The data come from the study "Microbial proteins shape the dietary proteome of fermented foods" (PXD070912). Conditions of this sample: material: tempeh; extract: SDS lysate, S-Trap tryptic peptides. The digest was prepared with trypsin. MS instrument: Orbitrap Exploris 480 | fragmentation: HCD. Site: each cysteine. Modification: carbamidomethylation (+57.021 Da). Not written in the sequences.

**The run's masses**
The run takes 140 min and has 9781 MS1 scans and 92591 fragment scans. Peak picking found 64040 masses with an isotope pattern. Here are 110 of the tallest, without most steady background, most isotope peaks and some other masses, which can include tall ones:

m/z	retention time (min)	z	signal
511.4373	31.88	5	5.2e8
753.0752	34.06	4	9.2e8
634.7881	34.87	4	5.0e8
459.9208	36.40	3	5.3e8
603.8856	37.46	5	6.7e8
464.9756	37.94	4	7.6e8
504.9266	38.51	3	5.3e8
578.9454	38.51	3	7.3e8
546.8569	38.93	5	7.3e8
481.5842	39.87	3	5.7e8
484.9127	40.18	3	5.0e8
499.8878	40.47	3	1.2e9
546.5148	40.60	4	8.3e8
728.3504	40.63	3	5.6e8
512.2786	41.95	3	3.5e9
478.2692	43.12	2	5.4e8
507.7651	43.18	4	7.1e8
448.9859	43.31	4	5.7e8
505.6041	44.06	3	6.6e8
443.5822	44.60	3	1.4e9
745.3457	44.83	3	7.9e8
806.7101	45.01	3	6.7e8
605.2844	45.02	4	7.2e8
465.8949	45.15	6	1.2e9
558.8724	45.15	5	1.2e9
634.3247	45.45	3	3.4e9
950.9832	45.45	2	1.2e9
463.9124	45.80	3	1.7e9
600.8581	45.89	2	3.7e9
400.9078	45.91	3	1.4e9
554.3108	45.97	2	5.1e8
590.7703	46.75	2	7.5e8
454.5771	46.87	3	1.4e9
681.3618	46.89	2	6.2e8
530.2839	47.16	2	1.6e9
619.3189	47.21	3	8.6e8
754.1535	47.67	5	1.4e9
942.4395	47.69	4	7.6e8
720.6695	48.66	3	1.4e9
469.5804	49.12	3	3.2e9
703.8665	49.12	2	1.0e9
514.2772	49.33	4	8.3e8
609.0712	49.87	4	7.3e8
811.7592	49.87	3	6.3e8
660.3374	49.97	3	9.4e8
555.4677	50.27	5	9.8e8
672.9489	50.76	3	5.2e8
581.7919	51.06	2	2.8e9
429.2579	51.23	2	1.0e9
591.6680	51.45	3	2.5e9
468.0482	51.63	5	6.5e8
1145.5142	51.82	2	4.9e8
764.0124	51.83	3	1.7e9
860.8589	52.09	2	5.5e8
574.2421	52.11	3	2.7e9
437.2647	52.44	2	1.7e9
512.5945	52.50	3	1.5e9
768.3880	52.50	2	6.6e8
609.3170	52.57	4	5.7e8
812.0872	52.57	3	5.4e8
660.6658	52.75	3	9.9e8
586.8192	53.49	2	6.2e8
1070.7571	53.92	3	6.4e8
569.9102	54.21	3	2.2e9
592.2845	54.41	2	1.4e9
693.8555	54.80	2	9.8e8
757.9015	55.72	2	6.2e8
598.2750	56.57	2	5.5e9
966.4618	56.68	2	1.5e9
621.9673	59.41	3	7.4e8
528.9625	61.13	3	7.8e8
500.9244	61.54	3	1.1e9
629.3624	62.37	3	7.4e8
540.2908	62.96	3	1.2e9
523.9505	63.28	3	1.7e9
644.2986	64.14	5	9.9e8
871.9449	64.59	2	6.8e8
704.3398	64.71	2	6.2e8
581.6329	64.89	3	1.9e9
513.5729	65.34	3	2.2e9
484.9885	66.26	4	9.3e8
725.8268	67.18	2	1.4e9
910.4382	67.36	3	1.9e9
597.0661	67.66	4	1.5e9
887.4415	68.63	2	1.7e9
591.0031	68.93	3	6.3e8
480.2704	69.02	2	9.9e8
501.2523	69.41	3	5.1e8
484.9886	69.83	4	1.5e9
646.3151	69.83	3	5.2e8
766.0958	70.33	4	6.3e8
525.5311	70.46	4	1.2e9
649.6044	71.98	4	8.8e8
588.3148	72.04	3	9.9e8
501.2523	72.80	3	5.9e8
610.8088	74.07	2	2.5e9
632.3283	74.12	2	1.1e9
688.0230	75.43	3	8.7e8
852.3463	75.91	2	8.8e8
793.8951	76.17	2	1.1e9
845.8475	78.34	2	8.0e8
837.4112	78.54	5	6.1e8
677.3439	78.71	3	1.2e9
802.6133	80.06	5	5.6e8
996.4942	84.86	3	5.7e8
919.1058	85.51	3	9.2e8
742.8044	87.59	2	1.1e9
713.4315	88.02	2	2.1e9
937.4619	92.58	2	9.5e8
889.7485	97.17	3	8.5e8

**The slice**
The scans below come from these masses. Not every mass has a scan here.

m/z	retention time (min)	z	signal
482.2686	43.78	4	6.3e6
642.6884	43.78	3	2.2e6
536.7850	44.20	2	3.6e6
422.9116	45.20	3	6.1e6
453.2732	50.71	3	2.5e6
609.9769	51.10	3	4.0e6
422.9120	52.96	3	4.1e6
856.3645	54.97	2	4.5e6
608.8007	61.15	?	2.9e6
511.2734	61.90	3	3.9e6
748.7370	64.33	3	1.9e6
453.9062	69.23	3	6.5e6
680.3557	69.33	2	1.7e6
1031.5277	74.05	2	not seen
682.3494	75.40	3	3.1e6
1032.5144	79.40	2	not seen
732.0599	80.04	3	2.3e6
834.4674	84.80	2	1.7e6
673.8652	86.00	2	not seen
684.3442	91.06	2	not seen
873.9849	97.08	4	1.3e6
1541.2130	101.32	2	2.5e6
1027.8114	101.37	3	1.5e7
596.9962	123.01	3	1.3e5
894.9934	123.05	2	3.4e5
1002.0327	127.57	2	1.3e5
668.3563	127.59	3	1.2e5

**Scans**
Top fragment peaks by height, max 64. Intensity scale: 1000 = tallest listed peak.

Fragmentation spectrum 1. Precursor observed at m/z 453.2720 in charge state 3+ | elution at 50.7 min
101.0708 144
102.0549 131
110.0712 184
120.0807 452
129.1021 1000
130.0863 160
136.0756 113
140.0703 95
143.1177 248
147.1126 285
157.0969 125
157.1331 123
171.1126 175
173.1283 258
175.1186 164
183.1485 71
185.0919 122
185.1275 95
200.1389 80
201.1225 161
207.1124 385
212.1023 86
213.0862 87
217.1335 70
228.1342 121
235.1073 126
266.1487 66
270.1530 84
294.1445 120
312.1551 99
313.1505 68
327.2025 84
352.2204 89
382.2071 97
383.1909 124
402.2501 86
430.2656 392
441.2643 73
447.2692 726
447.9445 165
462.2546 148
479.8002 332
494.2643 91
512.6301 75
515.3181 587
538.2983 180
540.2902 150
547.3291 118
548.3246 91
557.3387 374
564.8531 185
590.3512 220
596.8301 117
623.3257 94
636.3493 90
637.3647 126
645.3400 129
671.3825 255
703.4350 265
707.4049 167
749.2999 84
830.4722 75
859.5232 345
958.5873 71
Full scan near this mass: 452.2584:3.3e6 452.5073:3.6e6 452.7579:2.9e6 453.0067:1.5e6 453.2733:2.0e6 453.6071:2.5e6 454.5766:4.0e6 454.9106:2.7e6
Call: QTVAVGVIKSVEK
Assignment confidence: very strong
Assigned peaks: {"y1": 147.1126, "y4": 462.2546, "y5": 590.3512, "y6": 703.4350, "y6++": 352.2204, "y8": 859.5232, "y8++": 430.2656, "y9": 958.5873, "y9++": 479.8002, "y10++": 515.3181, "y11++": 564.8531, "y1-H2O": 129.1021, "y1-NH3": 130.0863, "b2-H2O": 212.1023, "b2-NH3": 213.0862, "b3-NH3": 312.1551, "b4-H2O": 382.2071, "b4-NH3": 383.1909, "b6-H2O": 538.2983, "b7-H2O": 637.3647, "a1": 101.0708, "precursor-H2O+++": 447.2692, "int. VA-CO": 143.1177, "int. VG": 157.0969, "int. VA": 171.1126, "int. TV-CO": 173.1283, "int. TV": 201.1225, "int. AVG": 228.1342, "int. VAVG": 327.2025, "Imm-E": 102.0549}

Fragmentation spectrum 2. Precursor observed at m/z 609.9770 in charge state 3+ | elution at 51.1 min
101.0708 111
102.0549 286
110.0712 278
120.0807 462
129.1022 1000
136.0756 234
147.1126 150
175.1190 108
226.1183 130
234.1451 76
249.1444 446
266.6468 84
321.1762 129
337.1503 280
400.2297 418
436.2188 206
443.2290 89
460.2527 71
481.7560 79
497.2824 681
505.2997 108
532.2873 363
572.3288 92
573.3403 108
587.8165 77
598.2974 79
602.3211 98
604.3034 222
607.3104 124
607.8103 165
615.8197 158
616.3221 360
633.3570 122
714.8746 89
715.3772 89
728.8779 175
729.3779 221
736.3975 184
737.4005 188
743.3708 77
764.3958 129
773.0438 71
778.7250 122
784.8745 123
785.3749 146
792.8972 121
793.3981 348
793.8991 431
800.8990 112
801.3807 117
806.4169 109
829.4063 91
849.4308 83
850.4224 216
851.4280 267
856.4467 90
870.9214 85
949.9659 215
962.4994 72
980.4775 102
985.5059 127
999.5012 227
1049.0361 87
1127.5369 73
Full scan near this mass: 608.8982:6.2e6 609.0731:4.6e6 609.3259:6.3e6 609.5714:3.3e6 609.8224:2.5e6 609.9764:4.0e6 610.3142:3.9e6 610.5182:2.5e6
Call: KVDTKEFESMQALSSK
Assignment confidence: very strong
Assigned peaks: {"y1": 147.1126, "y2": 234.1451, "y3": 321.1762, "y5": 505.2997, "y6": 633.3570, "y7": 764.3958, "y8": 851.4280, "y9": 980.4775, "y10": 1127.5369, "y13++": 743.3708, "y15++": 850.4224, "b10++": 598.2974, "y1-H2O": 129.1022, "y6-NH3": 616.3221, "precursor-NH3+++": 604.3034, "Imm-Q": 101.0708, "Imm-E": 102.0549, "Imm-F": 120.0807}

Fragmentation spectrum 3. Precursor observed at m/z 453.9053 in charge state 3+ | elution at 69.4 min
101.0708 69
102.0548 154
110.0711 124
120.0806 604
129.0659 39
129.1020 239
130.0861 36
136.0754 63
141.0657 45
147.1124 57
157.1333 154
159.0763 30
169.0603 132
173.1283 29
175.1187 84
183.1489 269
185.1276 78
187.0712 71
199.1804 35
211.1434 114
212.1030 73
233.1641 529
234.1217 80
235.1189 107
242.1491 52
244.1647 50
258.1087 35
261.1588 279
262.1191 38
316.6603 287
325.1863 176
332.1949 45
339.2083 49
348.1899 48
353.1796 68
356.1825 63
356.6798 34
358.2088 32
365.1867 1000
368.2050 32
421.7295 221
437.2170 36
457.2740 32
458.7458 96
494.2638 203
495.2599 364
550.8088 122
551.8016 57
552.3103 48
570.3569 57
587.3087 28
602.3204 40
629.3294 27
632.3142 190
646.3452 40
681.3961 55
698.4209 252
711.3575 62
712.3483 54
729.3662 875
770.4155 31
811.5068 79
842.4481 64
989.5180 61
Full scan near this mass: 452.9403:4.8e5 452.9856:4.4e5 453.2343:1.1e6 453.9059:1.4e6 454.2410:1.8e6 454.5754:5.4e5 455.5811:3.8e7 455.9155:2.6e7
Call: EGALFLPHFNSK
Assignment confidence: very strong
Assigned peaks: {"y1": 147.1124, "y3": 348.1899, "y4": 495.2599, "y5": 632.3142, "y5++": 316.6603, "y6": 729.3662, "y6++": 365.1867, "y7": 842.4481, "y7++": 421.7295, "y8": 989.5180, "y9++": 551.8016, "y9+++": 368.2050, "b2": 187.0712, "b3": 258.1087, "y1-H2O": 129.1020, "y1-NH3": 130.0861, "y6-H2O": 711.3575, "y6-H2O++": 356.1825, "b2-H2O": 169.0603, "b4-H2O": 353.1796, "a1": 102.0548, "a2": 159.0763, "int. GA-CO": 101.0708, "int. GA": 129.0659, "int. AL-CO": 157.1333, "int. LP-CO": 183.1489, "int. AL": 185.1276, "int. LP": 211.1434, "int. LF-CO": 233.1641, "int. FN-CO": 234.1217, "int. PH": 235.1189, "int. GAL": 242.1491, "int. LF": 261.1588, "int. FN": 262.1191, "int. ALF": 332.1949, "int. FLP": 358.2088, "Imm-H": 110.0711, "Imm-F": 120.0806}

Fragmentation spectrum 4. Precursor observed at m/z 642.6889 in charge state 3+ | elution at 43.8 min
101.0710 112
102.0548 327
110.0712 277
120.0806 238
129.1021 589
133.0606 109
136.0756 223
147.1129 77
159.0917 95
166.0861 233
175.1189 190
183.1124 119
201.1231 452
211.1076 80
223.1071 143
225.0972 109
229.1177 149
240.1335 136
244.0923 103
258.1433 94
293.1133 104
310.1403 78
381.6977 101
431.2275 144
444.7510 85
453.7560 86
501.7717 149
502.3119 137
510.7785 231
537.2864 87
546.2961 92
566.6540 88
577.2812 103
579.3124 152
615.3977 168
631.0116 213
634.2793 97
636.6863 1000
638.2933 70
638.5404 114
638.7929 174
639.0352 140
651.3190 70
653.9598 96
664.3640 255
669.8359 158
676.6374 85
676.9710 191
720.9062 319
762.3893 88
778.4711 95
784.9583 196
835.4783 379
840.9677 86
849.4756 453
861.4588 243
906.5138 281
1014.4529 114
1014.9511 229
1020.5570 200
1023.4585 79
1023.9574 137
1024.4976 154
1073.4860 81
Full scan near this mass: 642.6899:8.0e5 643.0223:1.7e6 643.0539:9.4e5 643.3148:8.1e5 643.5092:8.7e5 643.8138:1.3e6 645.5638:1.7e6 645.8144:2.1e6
Call: EVEKLGLHNAGYLAQKR
Assignment confidence: very strong
Assigned peaks: {"y1": 175.1189, "y4": 502.3119, "y5": 615.3977, "y7": 835.4783, "y10++": 579.3124, "y12++": 664.3640, "y13++": 720.9062, "y14++": 784.9583, "y15++": 849.4756, "y15+++": 566.6540, "b2": 229.1177, "b8": 906.5138, "b8++": 453.7560, "b9": 1020.5570, "b9++": 510.7785, "b10++": 546.2961, "y15-NH3++": 840.9677, "b2-H2O": 211.1076, "b8-H2O++": 444.7510, "b9-H2O++": 501.7717, "b10-H2O++": 537.2864, "a1": 102.0548, "a2": 201.1231, "precursor-H2O+++": 636.6863, "int. EK-H2O": 240.1335, "int. EK": 258.1433, "Imm-Q": 101.0710, "Imm-H": 110.0712, "Imm-Y": 136.0756}

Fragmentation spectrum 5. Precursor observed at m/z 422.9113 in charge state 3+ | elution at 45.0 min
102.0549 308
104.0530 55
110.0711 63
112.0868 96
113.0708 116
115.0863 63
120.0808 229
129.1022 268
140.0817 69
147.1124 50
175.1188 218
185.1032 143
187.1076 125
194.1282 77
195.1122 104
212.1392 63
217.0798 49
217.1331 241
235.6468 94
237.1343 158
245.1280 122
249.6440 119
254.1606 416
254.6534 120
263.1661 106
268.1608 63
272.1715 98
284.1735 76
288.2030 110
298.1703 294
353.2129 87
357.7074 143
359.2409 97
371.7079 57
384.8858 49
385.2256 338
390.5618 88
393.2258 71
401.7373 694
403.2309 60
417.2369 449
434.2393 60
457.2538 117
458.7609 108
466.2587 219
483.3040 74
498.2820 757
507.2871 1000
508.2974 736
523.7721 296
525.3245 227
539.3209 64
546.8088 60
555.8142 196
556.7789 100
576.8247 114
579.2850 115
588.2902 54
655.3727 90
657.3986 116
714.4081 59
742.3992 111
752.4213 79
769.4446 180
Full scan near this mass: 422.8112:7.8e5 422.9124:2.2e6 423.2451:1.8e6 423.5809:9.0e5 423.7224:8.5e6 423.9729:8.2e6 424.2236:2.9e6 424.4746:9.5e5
Call: PRPFPFPRPR
Assignment confidence: very strong
Assigned peaks: {"y1": 175.1188, "y2": 272.1715, "y4": 525.3245, "y4++": 263.1661, "y6": 769.4446, "y6++": 385.2256, "y7++": 458.7609, "y8++": 507.2871, "y9+++": 390.5618, "b2": 254.1606, "b4": 498.2820, "b4++": 249.6440, "b5++": 298.1703, "b6": 742.3992, "b6++": 371.7079, "b9++": 546.8088, "y4-NH3": 508.2974, "y4-NH3++": 254.6534, "y5-NH3": 655.3727, "y6-NH3": 752.4213, "y9-NH3++": 576.8247, "b2-NH3": 237.1343, "a6": 714.4081, "precursor-NH3+++": 417.2369, "int. PF-CO": 217.1331, "int. PF": 245.1280, "Imm-R-NH3": 112.0868, "Imm-F": 120.0808}

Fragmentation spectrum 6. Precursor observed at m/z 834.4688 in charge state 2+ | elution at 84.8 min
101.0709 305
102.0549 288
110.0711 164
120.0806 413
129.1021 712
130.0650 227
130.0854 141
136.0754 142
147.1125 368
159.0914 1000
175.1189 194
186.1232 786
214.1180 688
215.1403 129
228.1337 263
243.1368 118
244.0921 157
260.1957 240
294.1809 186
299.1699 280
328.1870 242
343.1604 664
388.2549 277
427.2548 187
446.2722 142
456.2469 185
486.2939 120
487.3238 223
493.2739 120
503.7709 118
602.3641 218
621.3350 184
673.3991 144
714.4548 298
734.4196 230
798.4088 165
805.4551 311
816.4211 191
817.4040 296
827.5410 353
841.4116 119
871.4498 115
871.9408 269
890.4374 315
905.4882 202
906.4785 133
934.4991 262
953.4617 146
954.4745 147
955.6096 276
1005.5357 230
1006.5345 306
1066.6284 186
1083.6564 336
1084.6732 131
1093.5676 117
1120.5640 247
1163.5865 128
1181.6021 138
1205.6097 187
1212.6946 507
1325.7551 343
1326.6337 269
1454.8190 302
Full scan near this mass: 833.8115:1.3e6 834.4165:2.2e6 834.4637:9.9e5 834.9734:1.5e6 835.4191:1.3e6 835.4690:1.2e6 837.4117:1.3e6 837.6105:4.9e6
Call: NVELEQQLNLVQLK
Assignment confidence: very strong
Assigned peaks: {"y1": 147.1125, "y2": 260.1957, "y3": 388.2549, "y4": 487.3238, "y6": 714.4548, "y7": 827.5410, "y8": 955.6096, "y9": 1083.6564, "y10": 1212.6946, "y11": 1325.7551, "y12": 1454.8190, "b2": 214.1180, "b3": 343.1604, "b4": 456.2469, "b7": 841.4116, "b8": 954.4745, "b10": 1181.6021, "y1-H2O": 129.1021, "y1-NH3": 130.0854, "y9-NH3": 1066.6284, "b10-H2O": 1163.5865, "a2": 186.1232, "Imm-Q": 101.0709, "Imm-E": 102.0549}

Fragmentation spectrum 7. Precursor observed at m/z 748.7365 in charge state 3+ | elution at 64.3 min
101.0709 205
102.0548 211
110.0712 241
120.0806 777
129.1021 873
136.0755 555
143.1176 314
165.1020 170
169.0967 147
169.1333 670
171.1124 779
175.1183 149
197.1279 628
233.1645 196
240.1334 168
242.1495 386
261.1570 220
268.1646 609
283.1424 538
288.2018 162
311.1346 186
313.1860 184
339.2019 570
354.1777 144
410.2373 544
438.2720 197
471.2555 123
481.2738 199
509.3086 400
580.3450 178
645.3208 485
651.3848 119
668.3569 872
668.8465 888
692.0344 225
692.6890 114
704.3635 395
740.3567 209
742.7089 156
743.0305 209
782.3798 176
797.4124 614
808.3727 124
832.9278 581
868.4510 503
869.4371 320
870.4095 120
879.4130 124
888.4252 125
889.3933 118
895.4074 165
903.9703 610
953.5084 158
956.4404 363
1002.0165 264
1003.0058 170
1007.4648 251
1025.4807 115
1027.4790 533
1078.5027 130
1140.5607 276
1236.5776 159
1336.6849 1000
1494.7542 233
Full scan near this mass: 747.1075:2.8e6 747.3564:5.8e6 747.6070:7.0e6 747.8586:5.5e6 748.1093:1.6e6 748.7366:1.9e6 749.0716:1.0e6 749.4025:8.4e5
Call: VAAPVAAAVSAPVIASSHPASEGGK
Assignment confidence: very strong
Assigned peaks: {"y3": 261.1570, "y7": 645.3208, "y8": 782.3798, "y10": 956.4404, "y11": 1027.4790, "y12": 1140.5607, "y14": 1336.6849, "y14++": 668.8465, "y15++": 704.3635, "y16": 1494.7542, "y17++": 797.4124, "y18++": 832.9278, "y19++": 868.4510, "y20++": 903.9703, "y21++": 953.5084, "y22+++": 668.3569, "y23+++": 692.0344, "b2": 171.1124, "b3": 242.1495, "b4": 339.2019, "b5": 438.2720, "b6": 509.3086, "b7": 580.3450, "b8": 651.3848, "y1-H2O": 129.1021, "a2": 143.1176, "int. AP": 169.0967, "int. PV-CO": 169.1333, "int. PV": 197.1279, "int. AAP": 240.1334, "int. APV": 268.1646, "int. VAAA": 313.1860, "int. PVAAA": 410.2373, "Imm-E": 102.0548, "Imm-H": 110.0712}

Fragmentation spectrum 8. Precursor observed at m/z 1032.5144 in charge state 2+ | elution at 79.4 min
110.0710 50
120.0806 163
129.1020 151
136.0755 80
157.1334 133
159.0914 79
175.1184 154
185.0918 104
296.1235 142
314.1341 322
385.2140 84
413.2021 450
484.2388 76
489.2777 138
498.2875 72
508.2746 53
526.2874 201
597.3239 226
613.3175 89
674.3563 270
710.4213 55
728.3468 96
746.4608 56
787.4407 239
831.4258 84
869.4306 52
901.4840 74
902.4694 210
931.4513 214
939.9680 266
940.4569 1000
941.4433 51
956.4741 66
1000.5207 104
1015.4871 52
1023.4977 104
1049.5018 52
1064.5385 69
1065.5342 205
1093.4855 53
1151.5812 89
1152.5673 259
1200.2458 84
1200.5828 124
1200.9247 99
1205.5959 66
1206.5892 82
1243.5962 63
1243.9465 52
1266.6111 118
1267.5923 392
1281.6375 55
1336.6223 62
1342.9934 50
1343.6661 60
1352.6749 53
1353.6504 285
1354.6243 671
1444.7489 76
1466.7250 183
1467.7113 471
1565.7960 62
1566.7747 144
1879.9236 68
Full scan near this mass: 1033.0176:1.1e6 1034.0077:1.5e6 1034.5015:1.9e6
Call: AIPSEVLSN(deam)SYN(deam)LGQSQVR
Assignment confidence: very strong
Assigned peaks: {"y1": 175.1184, "y4": 489.2777, "y6": 674.3563, "y7": 787.4407, "y8": 902.4694, "y9": 1065.5342, "y10": 1152.5673, "y11": 1267.5923, "y12": 1354.6243, "y13": 1467.7113, "y14": 1566.7747, "y17++": 940.4569, "b6": 597.3239, "y12-H2O": 1336.6223, "y17-H2O++": 931.4513, "a2": 157.1334, "int. PS": 185.0918, "int. PSE-H2O": 296.1235, "int. PSE": 314.1341, "int. PSEV": 413.2021, "int. PSEVL": 526.2874, "int. PSEVLS": 613.3175, "Imm-Y": 136.0755}

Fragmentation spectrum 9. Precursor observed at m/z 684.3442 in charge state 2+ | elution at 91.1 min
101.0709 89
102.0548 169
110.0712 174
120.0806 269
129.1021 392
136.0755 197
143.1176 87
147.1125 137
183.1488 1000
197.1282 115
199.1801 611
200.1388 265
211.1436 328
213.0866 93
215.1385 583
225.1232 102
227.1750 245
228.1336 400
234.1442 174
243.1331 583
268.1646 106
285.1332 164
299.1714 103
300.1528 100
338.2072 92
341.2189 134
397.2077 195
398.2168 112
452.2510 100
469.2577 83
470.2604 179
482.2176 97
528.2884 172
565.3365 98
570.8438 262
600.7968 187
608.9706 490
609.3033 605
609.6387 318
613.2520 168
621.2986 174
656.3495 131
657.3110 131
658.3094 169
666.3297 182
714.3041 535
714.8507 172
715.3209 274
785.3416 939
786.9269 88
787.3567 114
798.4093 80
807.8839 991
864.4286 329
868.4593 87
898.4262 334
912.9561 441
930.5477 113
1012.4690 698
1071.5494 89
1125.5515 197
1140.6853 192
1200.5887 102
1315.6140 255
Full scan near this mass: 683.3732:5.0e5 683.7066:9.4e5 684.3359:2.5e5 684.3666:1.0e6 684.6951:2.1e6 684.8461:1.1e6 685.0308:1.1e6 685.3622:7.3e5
Call: ELINLATMCRF
Assignment confidence: very strong
Assigned peaks: {"y3": 482.2176, "y4": 613.2520, "y5": 714.3041, "y6": 785.3416, "y7": 898.4262, "y8": 1012.4690, "y9": 1125.5515, "b2": 243.1331, "b4": 470.2604, "b2-H2O": 225.1232, "b3-H2O": 338.2072, "b4-H2O": 452.2510, "b5-H2O": 565.3365, "b8-H2O": 868.4593, "a1": 102.0548, "a2": 215.1385, "int. NLA": 299.1714, "int. LIN": 341.2189, "Imm-F": 120.0806}

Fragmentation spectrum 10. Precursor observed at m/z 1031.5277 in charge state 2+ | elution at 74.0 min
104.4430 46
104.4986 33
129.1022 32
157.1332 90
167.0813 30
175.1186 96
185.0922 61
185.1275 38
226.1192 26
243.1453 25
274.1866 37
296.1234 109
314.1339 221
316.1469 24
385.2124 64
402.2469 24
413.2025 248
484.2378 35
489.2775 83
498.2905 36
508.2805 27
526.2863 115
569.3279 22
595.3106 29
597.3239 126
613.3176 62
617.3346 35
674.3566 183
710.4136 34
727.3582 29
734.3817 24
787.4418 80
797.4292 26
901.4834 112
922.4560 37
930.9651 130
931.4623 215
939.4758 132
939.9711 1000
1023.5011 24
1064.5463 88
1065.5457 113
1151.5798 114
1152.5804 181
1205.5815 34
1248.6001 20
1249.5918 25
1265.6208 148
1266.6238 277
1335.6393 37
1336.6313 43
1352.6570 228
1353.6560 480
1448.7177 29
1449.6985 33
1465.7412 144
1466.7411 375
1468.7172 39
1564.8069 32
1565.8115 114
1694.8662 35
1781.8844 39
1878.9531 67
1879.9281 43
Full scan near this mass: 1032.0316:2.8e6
Compared with scan 8, this peptide measures about 1.97 Da lighter. Shared peaks include that scan's b6, y1, y4, y6 and y7. Shifted by that mass, divided by the ion's charge: that scan's y11 to 1265.6208, y12 to 1352.6570, y13 to 1465.7412, y14 to 1564.8069, y17++ to 939.4758.
Call: AIPSEVLSNSYNLGQSQVR
Assignment confidence: very strong
Assigned peaks: {"y1": 175.1186, "y2": 274.1866, "y3": 402.2469, "y4": 489.2775, "y5": 617.3346, "y6": 674.3566, "y7": 787.4418, "y8": 901.4834, "y9": 1064.5463, "y10": 1151.5798, "y11": 1265.6208, "y12": 1352.6570, "y13": 1465.7412, "y14": 1564.8069, "y17++": 939.4758, "b2": 185.1275, "b6": 597.3239, "b7": 710.4136, "y11-NH3": 1248.6001, "y12-NH3": 1335.6393, "y13-NH3": 1448.7177, "y17-NH3++": 930.9651, "a2": 157.1332, "a6": 569.3279, "int. PSE-H2O": 296.1234, "int. PSE": 314.1339, "int. PSEV": 413.2025, "int. PSEVL": 526.2863, "int. PSEVLS": 613.3176, "y17-NH3++ 13C": 931.4623, "y9 13C": 1065.5457, "y12-NH3 13C": 1336.6313}

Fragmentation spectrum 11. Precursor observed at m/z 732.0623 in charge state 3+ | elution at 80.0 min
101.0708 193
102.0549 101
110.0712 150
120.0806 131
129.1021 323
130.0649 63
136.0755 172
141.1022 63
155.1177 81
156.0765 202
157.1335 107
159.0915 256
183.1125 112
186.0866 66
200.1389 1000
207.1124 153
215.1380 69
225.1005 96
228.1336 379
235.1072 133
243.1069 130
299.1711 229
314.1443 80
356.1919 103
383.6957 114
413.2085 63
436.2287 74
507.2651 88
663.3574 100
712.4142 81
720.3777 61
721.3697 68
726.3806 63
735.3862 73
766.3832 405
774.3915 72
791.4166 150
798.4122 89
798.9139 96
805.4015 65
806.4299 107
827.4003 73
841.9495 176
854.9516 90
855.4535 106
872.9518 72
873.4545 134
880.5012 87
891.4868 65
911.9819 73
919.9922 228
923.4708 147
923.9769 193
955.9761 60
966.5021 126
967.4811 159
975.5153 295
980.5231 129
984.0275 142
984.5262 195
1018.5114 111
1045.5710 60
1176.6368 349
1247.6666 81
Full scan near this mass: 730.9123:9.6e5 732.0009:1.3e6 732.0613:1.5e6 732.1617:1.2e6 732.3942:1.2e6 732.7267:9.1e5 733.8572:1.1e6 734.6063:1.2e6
Call: NIQGVAGLGHAPISLPNQLASH
Assignment confidence: very strong
Assigned peaks: {"y1": 156.0765, "y2": 243.1069, "y3": 314.1443, "y7": 766.3832, "y7++": 383.6957, "y9": 966.5021, "y11": 1176.6368, "y12": 1247.6666, "y14++": 721.3697, "y16++": 806.4299, "y17++": 841.9495, "y18++": 891.4868, "y19++": 919.9922, "y20++": 984.0275, "b2": 228.1336, "b3": 356.1919, "b4": 413.2085, "y2-H2O": 225.1005, "y20-NH3++": 975.5153, "a2": 200.1389, "precursor-NH3+++": 726.3806, "int. QG": 186.0866, "int. IQG": 299.1711, "Imm-Q": 101.0708, "Imm-H": 110.0712, "y20++ 13C": 984.5262}

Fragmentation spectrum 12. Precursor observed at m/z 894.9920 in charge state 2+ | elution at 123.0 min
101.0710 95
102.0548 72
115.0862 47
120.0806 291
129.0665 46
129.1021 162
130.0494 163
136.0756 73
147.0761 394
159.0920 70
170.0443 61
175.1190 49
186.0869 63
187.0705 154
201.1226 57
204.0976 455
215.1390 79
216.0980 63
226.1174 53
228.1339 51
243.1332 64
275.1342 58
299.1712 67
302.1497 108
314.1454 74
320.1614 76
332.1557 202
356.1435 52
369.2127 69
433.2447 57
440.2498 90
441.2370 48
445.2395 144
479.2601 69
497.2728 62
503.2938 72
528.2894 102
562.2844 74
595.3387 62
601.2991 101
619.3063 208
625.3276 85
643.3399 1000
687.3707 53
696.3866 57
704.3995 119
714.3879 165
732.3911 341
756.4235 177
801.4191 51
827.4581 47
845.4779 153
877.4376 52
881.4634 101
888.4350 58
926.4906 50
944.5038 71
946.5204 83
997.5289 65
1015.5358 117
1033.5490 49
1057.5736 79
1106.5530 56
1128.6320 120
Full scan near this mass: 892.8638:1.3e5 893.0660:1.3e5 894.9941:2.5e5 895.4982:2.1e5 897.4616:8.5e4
Call: ATFLEGIITSLPTLGAGQ
Assignment confidence: very strong
Assigned peaks: {"y1": 147.0761, "y2": 204.0976, "y3": 275.1342, "y4": 332.1557, "y5": 445.2395, "y7": 643.3399, "y8": 756.4235, "y10": 944.5038, "b3": 320.1614, "b4": 433.2447, "b5": 562.2844, "b6": 619.3063, "b7": 732.3911, "b8": 845.4779, "b9": 946.5204, "b10": 1033.5490, "y1-H2O": 129.0665, "y1-NH3": 130.0494, "y2-H2O": 186.0869, "y2-NH3": 187.0705, "y4-H2O": 314.1454, "y7-H2O": 625.3276, "y10-H2O": 926.4906, "b3-H2O": 302.1497, "b6-H2O": 601.2991, "b8-H2O": 827.4581, "b10-H2O": 1015.5358, "b11-H2O": 1128.6320, "a7": 704.3995, "int. SL": 201.1226, "int. IT": 215.1390, "int. LE": 243.1332, "int. LGAG": 299.1712, "int. PTLG": 369.2127, "int. PTLGA": 440.2498, "int. PTLGAG": 497.2728, "Imm-Q": 101.0710, "Imm-E": 102.0548, "Imm-F": 120.0806}

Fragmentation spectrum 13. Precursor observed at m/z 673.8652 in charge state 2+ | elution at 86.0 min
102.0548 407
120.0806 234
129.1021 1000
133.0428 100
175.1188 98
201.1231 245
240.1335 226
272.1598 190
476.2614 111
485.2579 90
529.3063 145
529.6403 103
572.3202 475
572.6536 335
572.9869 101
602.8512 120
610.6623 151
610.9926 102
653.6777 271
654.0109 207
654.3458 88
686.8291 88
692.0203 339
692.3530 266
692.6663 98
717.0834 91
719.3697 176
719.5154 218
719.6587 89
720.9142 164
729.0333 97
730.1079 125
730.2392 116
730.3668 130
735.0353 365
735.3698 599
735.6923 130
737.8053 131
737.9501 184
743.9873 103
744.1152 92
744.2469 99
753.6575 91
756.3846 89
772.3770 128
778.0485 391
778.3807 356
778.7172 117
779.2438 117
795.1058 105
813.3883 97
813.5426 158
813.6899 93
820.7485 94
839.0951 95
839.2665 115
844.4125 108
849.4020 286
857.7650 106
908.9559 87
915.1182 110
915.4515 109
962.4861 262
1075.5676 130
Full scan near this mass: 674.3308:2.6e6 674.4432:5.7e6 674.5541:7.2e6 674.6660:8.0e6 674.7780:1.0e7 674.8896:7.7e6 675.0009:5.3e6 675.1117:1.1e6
Call: TGLLLNCVGPFR
Assignment confidence: very strong
Assigned peaks: {"y1": 175.1188, "y4": 476.2614, "y7": 849.4020, "y8": 962.4861, "y9": 1075.5676, "b3": 272.1598, "Imm-F": 120.0806, "Imm-C(cam)": 133.0428}

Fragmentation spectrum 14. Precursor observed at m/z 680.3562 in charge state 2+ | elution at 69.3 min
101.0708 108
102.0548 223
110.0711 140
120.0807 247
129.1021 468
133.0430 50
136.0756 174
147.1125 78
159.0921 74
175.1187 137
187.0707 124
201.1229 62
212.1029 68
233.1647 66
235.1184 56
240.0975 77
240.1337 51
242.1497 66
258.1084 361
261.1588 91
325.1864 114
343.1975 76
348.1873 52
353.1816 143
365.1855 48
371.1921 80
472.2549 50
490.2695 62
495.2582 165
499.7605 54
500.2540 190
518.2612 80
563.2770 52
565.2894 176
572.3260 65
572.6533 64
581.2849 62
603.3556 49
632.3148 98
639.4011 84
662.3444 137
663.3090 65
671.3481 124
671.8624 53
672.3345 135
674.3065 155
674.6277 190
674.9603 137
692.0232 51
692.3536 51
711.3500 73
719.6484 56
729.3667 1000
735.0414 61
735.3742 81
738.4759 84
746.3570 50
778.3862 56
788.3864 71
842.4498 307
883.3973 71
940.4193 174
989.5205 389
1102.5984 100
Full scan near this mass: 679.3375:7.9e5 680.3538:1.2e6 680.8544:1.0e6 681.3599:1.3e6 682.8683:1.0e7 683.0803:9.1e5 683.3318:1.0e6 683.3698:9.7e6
The same neutral mass as scan 3, at another charge and at about the same time. Recurring here: that scan's y1, y3, y4, y5, y6, y6++, y7 and y8.
Call: EGALFLPHFNSK
Assignment confidence: very strong
Assigned peaks: {"y1": 147.1125, "y3": 348.1873, "y4": 495.2582, "y5": 632.3148, "y6": 729.3667, "y6++": 365.1855, "y7": 842.4498, "y8": 989.5205, "y9": 1102.5984, "b2": 187.0707, "b3": 258.1084, "b4": 371.1921, "b5": 518.2612, "y1-H2O": 129.1021, "y6-H2O": 711.3500, "b3-H2O": 240.0975, "b4-H2O": 353.1816, "b5-H2O": 500.2540, "a1": 102.0548, "a4": 343.1975, "precursor-H2O++": 671.3481, "int. LF-CO": 233.1647, "int. PH": 235.1184, "int. GAL": 242.1497, "int. LF": 261.1588, "Imm-H": 110.0711, "Imm-F": 120.0807}

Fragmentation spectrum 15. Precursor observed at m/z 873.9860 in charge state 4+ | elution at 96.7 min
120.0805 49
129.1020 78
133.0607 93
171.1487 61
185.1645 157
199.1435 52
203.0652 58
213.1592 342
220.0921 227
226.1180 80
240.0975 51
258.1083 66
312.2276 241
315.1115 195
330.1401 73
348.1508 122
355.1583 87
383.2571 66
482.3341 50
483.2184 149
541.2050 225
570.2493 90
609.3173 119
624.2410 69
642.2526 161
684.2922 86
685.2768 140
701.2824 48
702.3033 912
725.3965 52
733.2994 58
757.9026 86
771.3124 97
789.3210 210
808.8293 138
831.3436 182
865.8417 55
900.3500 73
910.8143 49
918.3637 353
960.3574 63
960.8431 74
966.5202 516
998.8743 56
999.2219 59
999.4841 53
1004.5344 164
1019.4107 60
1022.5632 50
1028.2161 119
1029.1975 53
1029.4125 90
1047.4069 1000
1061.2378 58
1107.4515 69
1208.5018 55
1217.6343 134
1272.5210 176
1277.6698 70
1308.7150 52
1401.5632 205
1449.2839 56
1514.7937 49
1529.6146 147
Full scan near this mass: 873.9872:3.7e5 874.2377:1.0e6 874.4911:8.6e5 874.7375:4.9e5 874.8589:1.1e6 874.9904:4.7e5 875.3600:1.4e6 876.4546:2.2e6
Call: VLVVANPANTNALILKEFAPSIPEKNISCLTR
Assignment confidence: weak
Assigned peaks: {"y10": 1217.6343, "y10++": 609.3173, "y13": 1514.7937, "y13++": 757.9026, "y26++": 1449.2839, "y26+++": 966.5202, "y27+++": 1004.5344, "y28+++": 1028.2161, "y29+++": 1061.2378, "b2": 213.1592, "b3": 312.2276, "b5": 482.3341, "a2": 185.1645, "int. NTN": 330.1401, "Imm-F": 120.0805}

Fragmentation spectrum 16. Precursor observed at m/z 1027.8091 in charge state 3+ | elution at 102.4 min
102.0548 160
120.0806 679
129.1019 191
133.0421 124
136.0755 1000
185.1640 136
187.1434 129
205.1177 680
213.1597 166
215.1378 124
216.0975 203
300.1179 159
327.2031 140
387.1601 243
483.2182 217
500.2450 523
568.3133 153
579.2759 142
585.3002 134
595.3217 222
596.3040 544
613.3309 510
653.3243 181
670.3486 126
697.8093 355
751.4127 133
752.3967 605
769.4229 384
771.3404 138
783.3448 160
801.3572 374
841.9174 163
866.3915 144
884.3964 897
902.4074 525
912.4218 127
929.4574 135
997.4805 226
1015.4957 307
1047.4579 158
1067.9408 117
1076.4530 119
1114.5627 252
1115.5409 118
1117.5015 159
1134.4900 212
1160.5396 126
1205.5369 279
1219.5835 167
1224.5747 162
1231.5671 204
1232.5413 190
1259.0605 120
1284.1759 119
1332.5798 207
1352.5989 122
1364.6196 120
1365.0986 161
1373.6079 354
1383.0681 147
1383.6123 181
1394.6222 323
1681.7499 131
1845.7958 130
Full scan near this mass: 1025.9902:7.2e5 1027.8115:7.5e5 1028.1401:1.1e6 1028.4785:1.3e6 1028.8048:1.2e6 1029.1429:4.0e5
Call: NTGNLLGVCGMNYFASYPTKEESETLVS
Assignment confidence: strong
Assigned peaks: {"y2": 205.1177, "y11": 1219.5835, "b2": 216.0975, "b4": 387.1601, "b5": 500.2450, "b6": 613.3309, "b7": 670.3486, "b8": 769.4229, "b9": 929.4574, "b11": 1117.5015, "b12": 1231.5671, "b13": 1394.6222, "b5-NH3": 483.2182, "b6-H2O": 595.3217, "b6-NH3": 596.3040, "b7-NH3": 653.3243, "b8-H2O": 751.4127, "b8-NH3": 752.3967, "b9-NH3": 912.4218, "b16-H2O": 1681.7499, "b17-NH3": 1845.7958, "b23-NH3++": 1259.0605, "b25-H2O++": 1373.6079, "int. LV-CO": 185.1640, "int. TL-CO": 187.1434, "int. LV": 213.1597, "int. TL": 215.1378, "int. PTK": 327.2031, "Imm-E": 102.0548, "Imm-F": 120.0806, "Imm-C(cam)": 133.0421, "Imm-Y": 136.0755}

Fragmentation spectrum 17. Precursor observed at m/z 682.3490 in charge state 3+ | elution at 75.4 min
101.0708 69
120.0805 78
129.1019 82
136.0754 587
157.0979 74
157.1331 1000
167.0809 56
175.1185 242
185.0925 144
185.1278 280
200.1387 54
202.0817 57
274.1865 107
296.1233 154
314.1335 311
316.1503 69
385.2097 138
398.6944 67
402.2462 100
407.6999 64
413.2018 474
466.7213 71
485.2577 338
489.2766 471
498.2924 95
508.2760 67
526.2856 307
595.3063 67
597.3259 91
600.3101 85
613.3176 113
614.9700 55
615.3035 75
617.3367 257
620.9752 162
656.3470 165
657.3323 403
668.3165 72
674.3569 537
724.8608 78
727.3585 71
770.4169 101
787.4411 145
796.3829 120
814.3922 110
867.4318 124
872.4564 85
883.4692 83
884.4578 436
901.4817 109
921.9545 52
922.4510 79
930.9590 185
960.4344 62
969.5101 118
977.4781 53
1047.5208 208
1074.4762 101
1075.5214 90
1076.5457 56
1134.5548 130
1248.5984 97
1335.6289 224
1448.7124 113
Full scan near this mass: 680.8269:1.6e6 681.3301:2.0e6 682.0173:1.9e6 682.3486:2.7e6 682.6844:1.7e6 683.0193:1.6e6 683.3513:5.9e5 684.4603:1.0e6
Compared with scan 10, the neutral mass is about 17.02 Da lighter. Recurring here: that scan's b6, y1, y2, y3, y4, y5, y6 and y7. Moved by the same mass: that scan's y8 to 884.4578, y9 to 1047.5208, y10 to 1134.5548, y11 to 1248.5984, y12 to 1335.6289.
Call: AIPSEVLSNSYN(-nh3)LGQSQVR
Assignment confidence: moderate
Assigned peaks: {"y1": 175.1185, "y2": 274.1865, "y3": 402.2462, "y4": 489.2766, "y5": 617.3367, "y6": 674.3569, "y7": 787.4411, "y8": 884.4578, "y9": 1047.5208, "y10": 1134.5548, "y11": 1248.5984, "y12": 1335.6289, "y12++": 668.3165, "y13": 1448.7124, "y13++": 724.8608, "y17++": 930.9590, "y17+++": 620.9752, "b2": 185.1278, "b6": 597.3259, "y5-NH3": 600.3101, "y6-H2O": 656.3470, "y6-NH3": 657.3323, "y7-NH3": 770.4169, "y8-NH3": 867.4318, "y17-H2O++": 921.9545, "y17-NH3++": 922.4510, "a2": 157.1331, "int. PS-CO": 157.0979, "int. PS-H2O": 167.0809, "int. PS": 185.0925, "int. SN": 202.0817, "int. PSE-H2O": 296.1233, "int. PSE": 314.1335, "int. SEV": 316.1503, "int. PSEV": 413.2018, "int. PSEVL": 526.2856, "int. PSEVLS": 613.3176, "Imm-Q": 101.0708, "Imm-Y": 136.0754}

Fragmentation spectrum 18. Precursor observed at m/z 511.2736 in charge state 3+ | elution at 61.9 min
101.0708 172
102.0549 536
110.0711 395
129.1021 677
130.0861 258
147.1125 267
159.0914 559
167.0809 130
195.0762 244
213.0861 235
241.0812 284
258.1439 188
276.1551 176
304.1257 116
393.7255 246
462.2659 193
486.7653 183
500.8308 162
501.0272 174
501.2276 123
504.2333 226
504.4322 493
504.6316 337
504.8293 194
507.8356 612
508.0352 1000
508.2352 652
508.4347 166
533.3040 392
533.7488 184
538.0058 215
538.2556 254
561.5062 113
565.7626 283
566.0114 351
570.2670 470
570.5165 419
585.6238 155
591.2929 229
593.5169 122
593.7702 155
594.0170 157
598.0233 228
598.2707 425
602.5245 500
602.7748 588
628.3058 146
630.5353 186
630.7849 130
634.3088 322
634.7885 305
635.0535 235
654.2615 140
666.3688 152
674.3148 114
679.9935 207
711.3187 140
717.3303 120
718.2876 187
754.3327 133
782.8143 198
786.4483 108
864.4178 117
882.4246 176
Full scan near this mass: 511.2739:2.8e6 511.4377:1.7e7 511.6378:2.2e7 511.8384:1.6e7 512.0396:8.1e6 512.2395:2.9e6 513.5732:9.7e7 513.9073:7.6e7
Call: EALDRDLSVASLSR
Assignment confidence: weak
Assigned peaks: {"y4": 462.2659, "y5": 533.3040, "y12++": 666.3688, "b8-H2O": 882.4246, "a1": 102.0549}

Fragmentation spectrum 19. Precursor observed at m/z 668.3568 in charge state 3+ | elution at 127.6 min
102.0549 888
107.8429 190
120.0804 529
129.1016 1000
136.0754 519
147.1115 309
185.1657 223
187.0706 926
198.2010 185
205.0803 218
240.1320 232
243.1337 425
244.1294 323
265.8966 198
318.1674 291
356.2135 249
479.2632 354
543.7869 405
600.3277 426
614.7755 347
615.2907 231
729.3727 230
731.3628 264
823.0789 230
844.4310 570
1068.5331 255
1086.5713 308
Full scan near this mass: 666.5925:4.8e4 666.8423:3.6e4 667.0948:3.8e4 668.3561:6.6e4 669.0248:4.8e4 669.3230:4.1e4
Call: QASITTELIEIISGASALEG
Assignment confidence: strong
Assigned peaks: {"y2": 205.0803, "y3": 318.1674, "b7": 731.3628, "b8": 844.4310, "b10": 1086.5713, "y2-H2O": 187.0706, "Imm-E": 102.0549}

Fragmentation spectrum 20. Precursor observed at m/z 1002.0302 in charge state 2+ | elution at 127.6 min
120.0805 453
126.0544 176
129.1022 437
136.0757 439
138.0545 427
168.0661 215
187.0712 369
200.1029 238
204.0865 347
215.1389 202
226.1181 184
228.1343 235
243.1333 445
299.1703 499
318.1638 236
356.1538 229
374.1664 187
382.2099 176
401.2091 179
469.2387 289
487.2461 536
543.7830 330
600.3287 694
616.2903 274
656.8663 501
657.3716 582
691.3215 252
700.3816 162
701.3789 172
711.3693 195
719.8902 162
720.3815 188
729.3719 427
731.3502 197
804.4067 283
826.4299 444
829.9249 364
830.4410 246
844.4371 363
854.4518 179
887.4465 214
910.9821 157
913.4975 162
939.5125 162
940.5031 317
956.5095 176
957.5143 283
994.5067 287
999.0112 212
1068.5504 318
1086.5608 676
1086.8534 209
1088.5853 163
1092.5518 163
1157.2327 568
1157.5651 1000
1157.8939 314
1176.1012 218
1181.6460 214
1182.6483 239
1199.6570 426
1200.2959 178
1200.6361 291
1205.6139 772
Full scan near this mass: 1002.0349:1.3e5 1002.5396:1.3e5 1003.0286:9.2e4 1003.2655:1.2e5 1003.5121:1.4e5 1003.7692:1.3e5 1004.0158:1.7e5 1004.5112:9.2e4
Same neutral mass as scan 19, at another charge and at about the same time. Shared peaks include that scan's b7, b8, b10 and y3.
Call: QASITTELIEIISGASALEG
Assignment confidence: strong
Assigned peaks: {"y3": 318.1638, "y8": 691.3215, "y9": 804.4067, "b2": 200.1029, "b7": 731.3502, "b8": 844.4371, "b9": 957.5143, "b10": 1086.5608, "b11": 1199.6570, "y2-H2O": 187.0712, "b4-H2O": 382.2099, "b8-H2O": 826.4299, "b9-H2O": 939.5125, "b9-NH3": 940.5031, "b10-H2O": 1068.5504, "b11-H2O": 1181.6460, "b11-H2O 13C": 1182.6483}

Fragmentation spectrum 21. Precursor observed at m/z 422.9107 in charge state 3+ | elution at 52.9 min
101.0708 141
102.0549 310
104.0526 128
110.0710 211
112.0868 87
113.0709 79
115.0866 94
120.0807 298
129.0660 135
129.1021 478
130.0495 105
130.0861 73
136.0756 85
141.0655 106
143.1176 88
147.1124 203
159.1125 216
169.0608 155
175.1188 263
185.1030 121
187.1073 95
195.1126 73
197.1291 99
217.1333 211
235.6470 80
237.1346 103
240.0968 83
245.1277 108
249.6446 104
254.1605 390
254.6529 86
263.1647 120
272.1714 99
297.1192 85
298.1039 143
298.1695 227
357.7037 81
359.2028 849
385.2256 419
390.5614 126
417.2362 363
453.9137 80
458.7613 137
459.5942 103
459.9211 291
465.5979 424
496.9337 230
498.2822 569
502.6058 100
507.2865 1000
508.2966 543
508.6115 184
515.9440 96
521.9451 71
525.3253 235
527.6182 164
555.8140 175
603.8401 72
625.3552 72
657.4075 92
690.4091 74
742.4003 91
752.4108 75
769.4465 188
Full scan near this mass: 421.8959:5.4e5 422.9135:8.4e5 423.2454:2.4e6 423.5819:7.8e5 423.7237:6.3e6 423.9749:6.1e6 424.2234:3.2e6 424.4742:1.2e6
The same precursor as scan 5, but 8 min later. The peaks in common include that scan's y2, y4, y4++, y6, y6++, y7++, y8++ and y9+++.
Call: PRPFPFPRPR
Assignment confidence: very strong
Assigned peaks: {"y1": 175.1188, "y2": 272.1714, "y4": 525.3253, "y4++": 263.1647, "y6": 769.4465, "y6++": 385.2256, "y7++": 458.7613, "y8++": 507.2865, "y9+++": 390.5614, "b2": 254.1605, "b4": 498.2822, "b4++": 249.6446, "b5++": 298.1695, "b6": 742.4003, "y4-NH3": 508.2966, "y4-NH3++": 254.6529, "b2-NH3": 237.1346, "precursor-NH3+++": 417.2362, "int. PF-CO": 217.1333, "int. PF": 245.1277, "Imm-R-NH3": 112.0868, "Imm-F": 120.0807}

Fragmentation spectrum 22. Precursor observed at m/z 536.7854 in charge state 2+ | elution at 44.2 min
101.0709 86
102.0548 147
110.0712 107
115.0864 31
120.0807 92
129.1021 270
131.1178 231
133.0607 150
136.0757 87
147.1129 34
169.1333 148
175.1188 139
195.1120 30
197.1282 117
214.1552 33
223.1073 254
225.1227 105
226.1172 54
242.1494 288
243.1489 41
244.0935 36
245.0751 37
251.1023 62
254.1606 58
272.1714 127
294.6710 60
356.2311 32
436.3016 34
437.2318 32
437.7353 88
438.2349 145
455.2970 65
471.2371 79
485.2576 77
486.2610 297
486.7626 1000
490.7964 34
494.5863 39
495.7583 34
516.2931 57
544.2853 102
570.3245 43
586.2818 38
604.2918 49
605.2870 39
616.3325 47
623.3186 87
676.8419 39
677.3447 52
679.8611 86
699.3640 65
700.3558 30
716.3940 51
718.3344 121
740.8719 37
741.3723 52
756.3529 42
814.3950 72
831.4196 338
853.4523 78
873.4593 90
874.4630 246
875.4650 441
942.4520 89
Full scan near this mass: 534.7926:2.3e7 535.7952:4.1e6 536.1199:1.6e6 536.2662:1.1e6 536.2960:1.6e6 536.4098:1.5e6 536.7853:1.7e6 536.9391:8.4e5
Call: LQLNKVDEN
Assignment confidence: very strong
Assigned peaks: {"y1": 133.0607, "y5": 604.2918, "y6": 718.3344, "y7": 831.4196, "b2": 242.1494, "y2-H2O": 244.0935, "y2-NH3": 245.0751, "y5-H2O": 586.2818, "y7-NH3": 814.3950, "y8-NH3": 942.4520, "y8-H2O++": 471.2371, "b2-NH3": 225.1227, "a2": 214.1552, "int. LNK": 356.2311, "int. LNKV": 455.2970, "Imm-Q": 101.0709, "Imm-E": 102.0548}

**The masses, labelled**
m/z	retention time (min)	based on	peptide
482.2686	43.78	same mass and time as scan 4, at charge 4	EVEKLGLHNAGYLAQKR
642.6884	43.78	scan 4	EVEKLGLHNAGYLAQKR
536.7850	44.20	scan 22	LQLNKVDEN
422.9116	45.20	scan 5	PRPFPFPRPR
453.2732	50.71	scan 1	QTVAVGVIKSVEK
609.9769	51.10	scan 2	KVDTKEFESMQALSSK
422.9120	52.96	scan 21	PRPFPFPRPR
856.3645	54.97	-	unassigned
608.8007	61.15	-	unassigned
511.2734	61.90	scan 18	EALDRDLSVASLSR (uncertain)
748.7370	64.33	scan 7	VAAPVAAAVSAPVIASSHPASEGGK
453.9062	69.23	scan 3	EGALFLPHFNSK
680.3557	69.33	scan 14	EGALFLPHFNSK
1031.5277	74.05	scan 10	AIPSEVLSNSYNLGQSQVR
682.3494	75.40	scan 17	AIPSEVLSNSYN(-nh3)LGQSQVR (uncertain)
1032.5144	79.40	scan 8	AIPSEVLSN(deam)SYN(deam)LGQSQVR
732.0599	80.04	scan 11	NIQGVAGLGHAPISLPNQLASH
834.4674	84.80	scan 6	NVELEQQLNLVQLK
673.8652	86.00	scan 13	TGLLLNCVGPFR
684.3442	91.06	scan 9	ELINLATMCRF
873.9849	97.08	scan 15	VLVVANPANTNALILKEFAPSIPEKNISCLTR (uncertain)
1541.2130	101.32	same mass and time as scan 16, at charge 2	NTGNLLGVCGMNYFASYPTKEESETLVS
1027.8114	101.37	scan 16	NTGNLLGVCGMNYFASYPTKEESETLVS
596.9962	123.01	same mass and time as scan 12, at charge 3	ATFLEGIITSLPTLGAGQ
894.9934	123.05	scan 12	ATFLEGIITSLPTLGAGQ
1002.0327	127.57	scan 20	QASITTELIEIISGASALEG
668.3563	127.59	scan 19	QASITTELIEIISGASALEG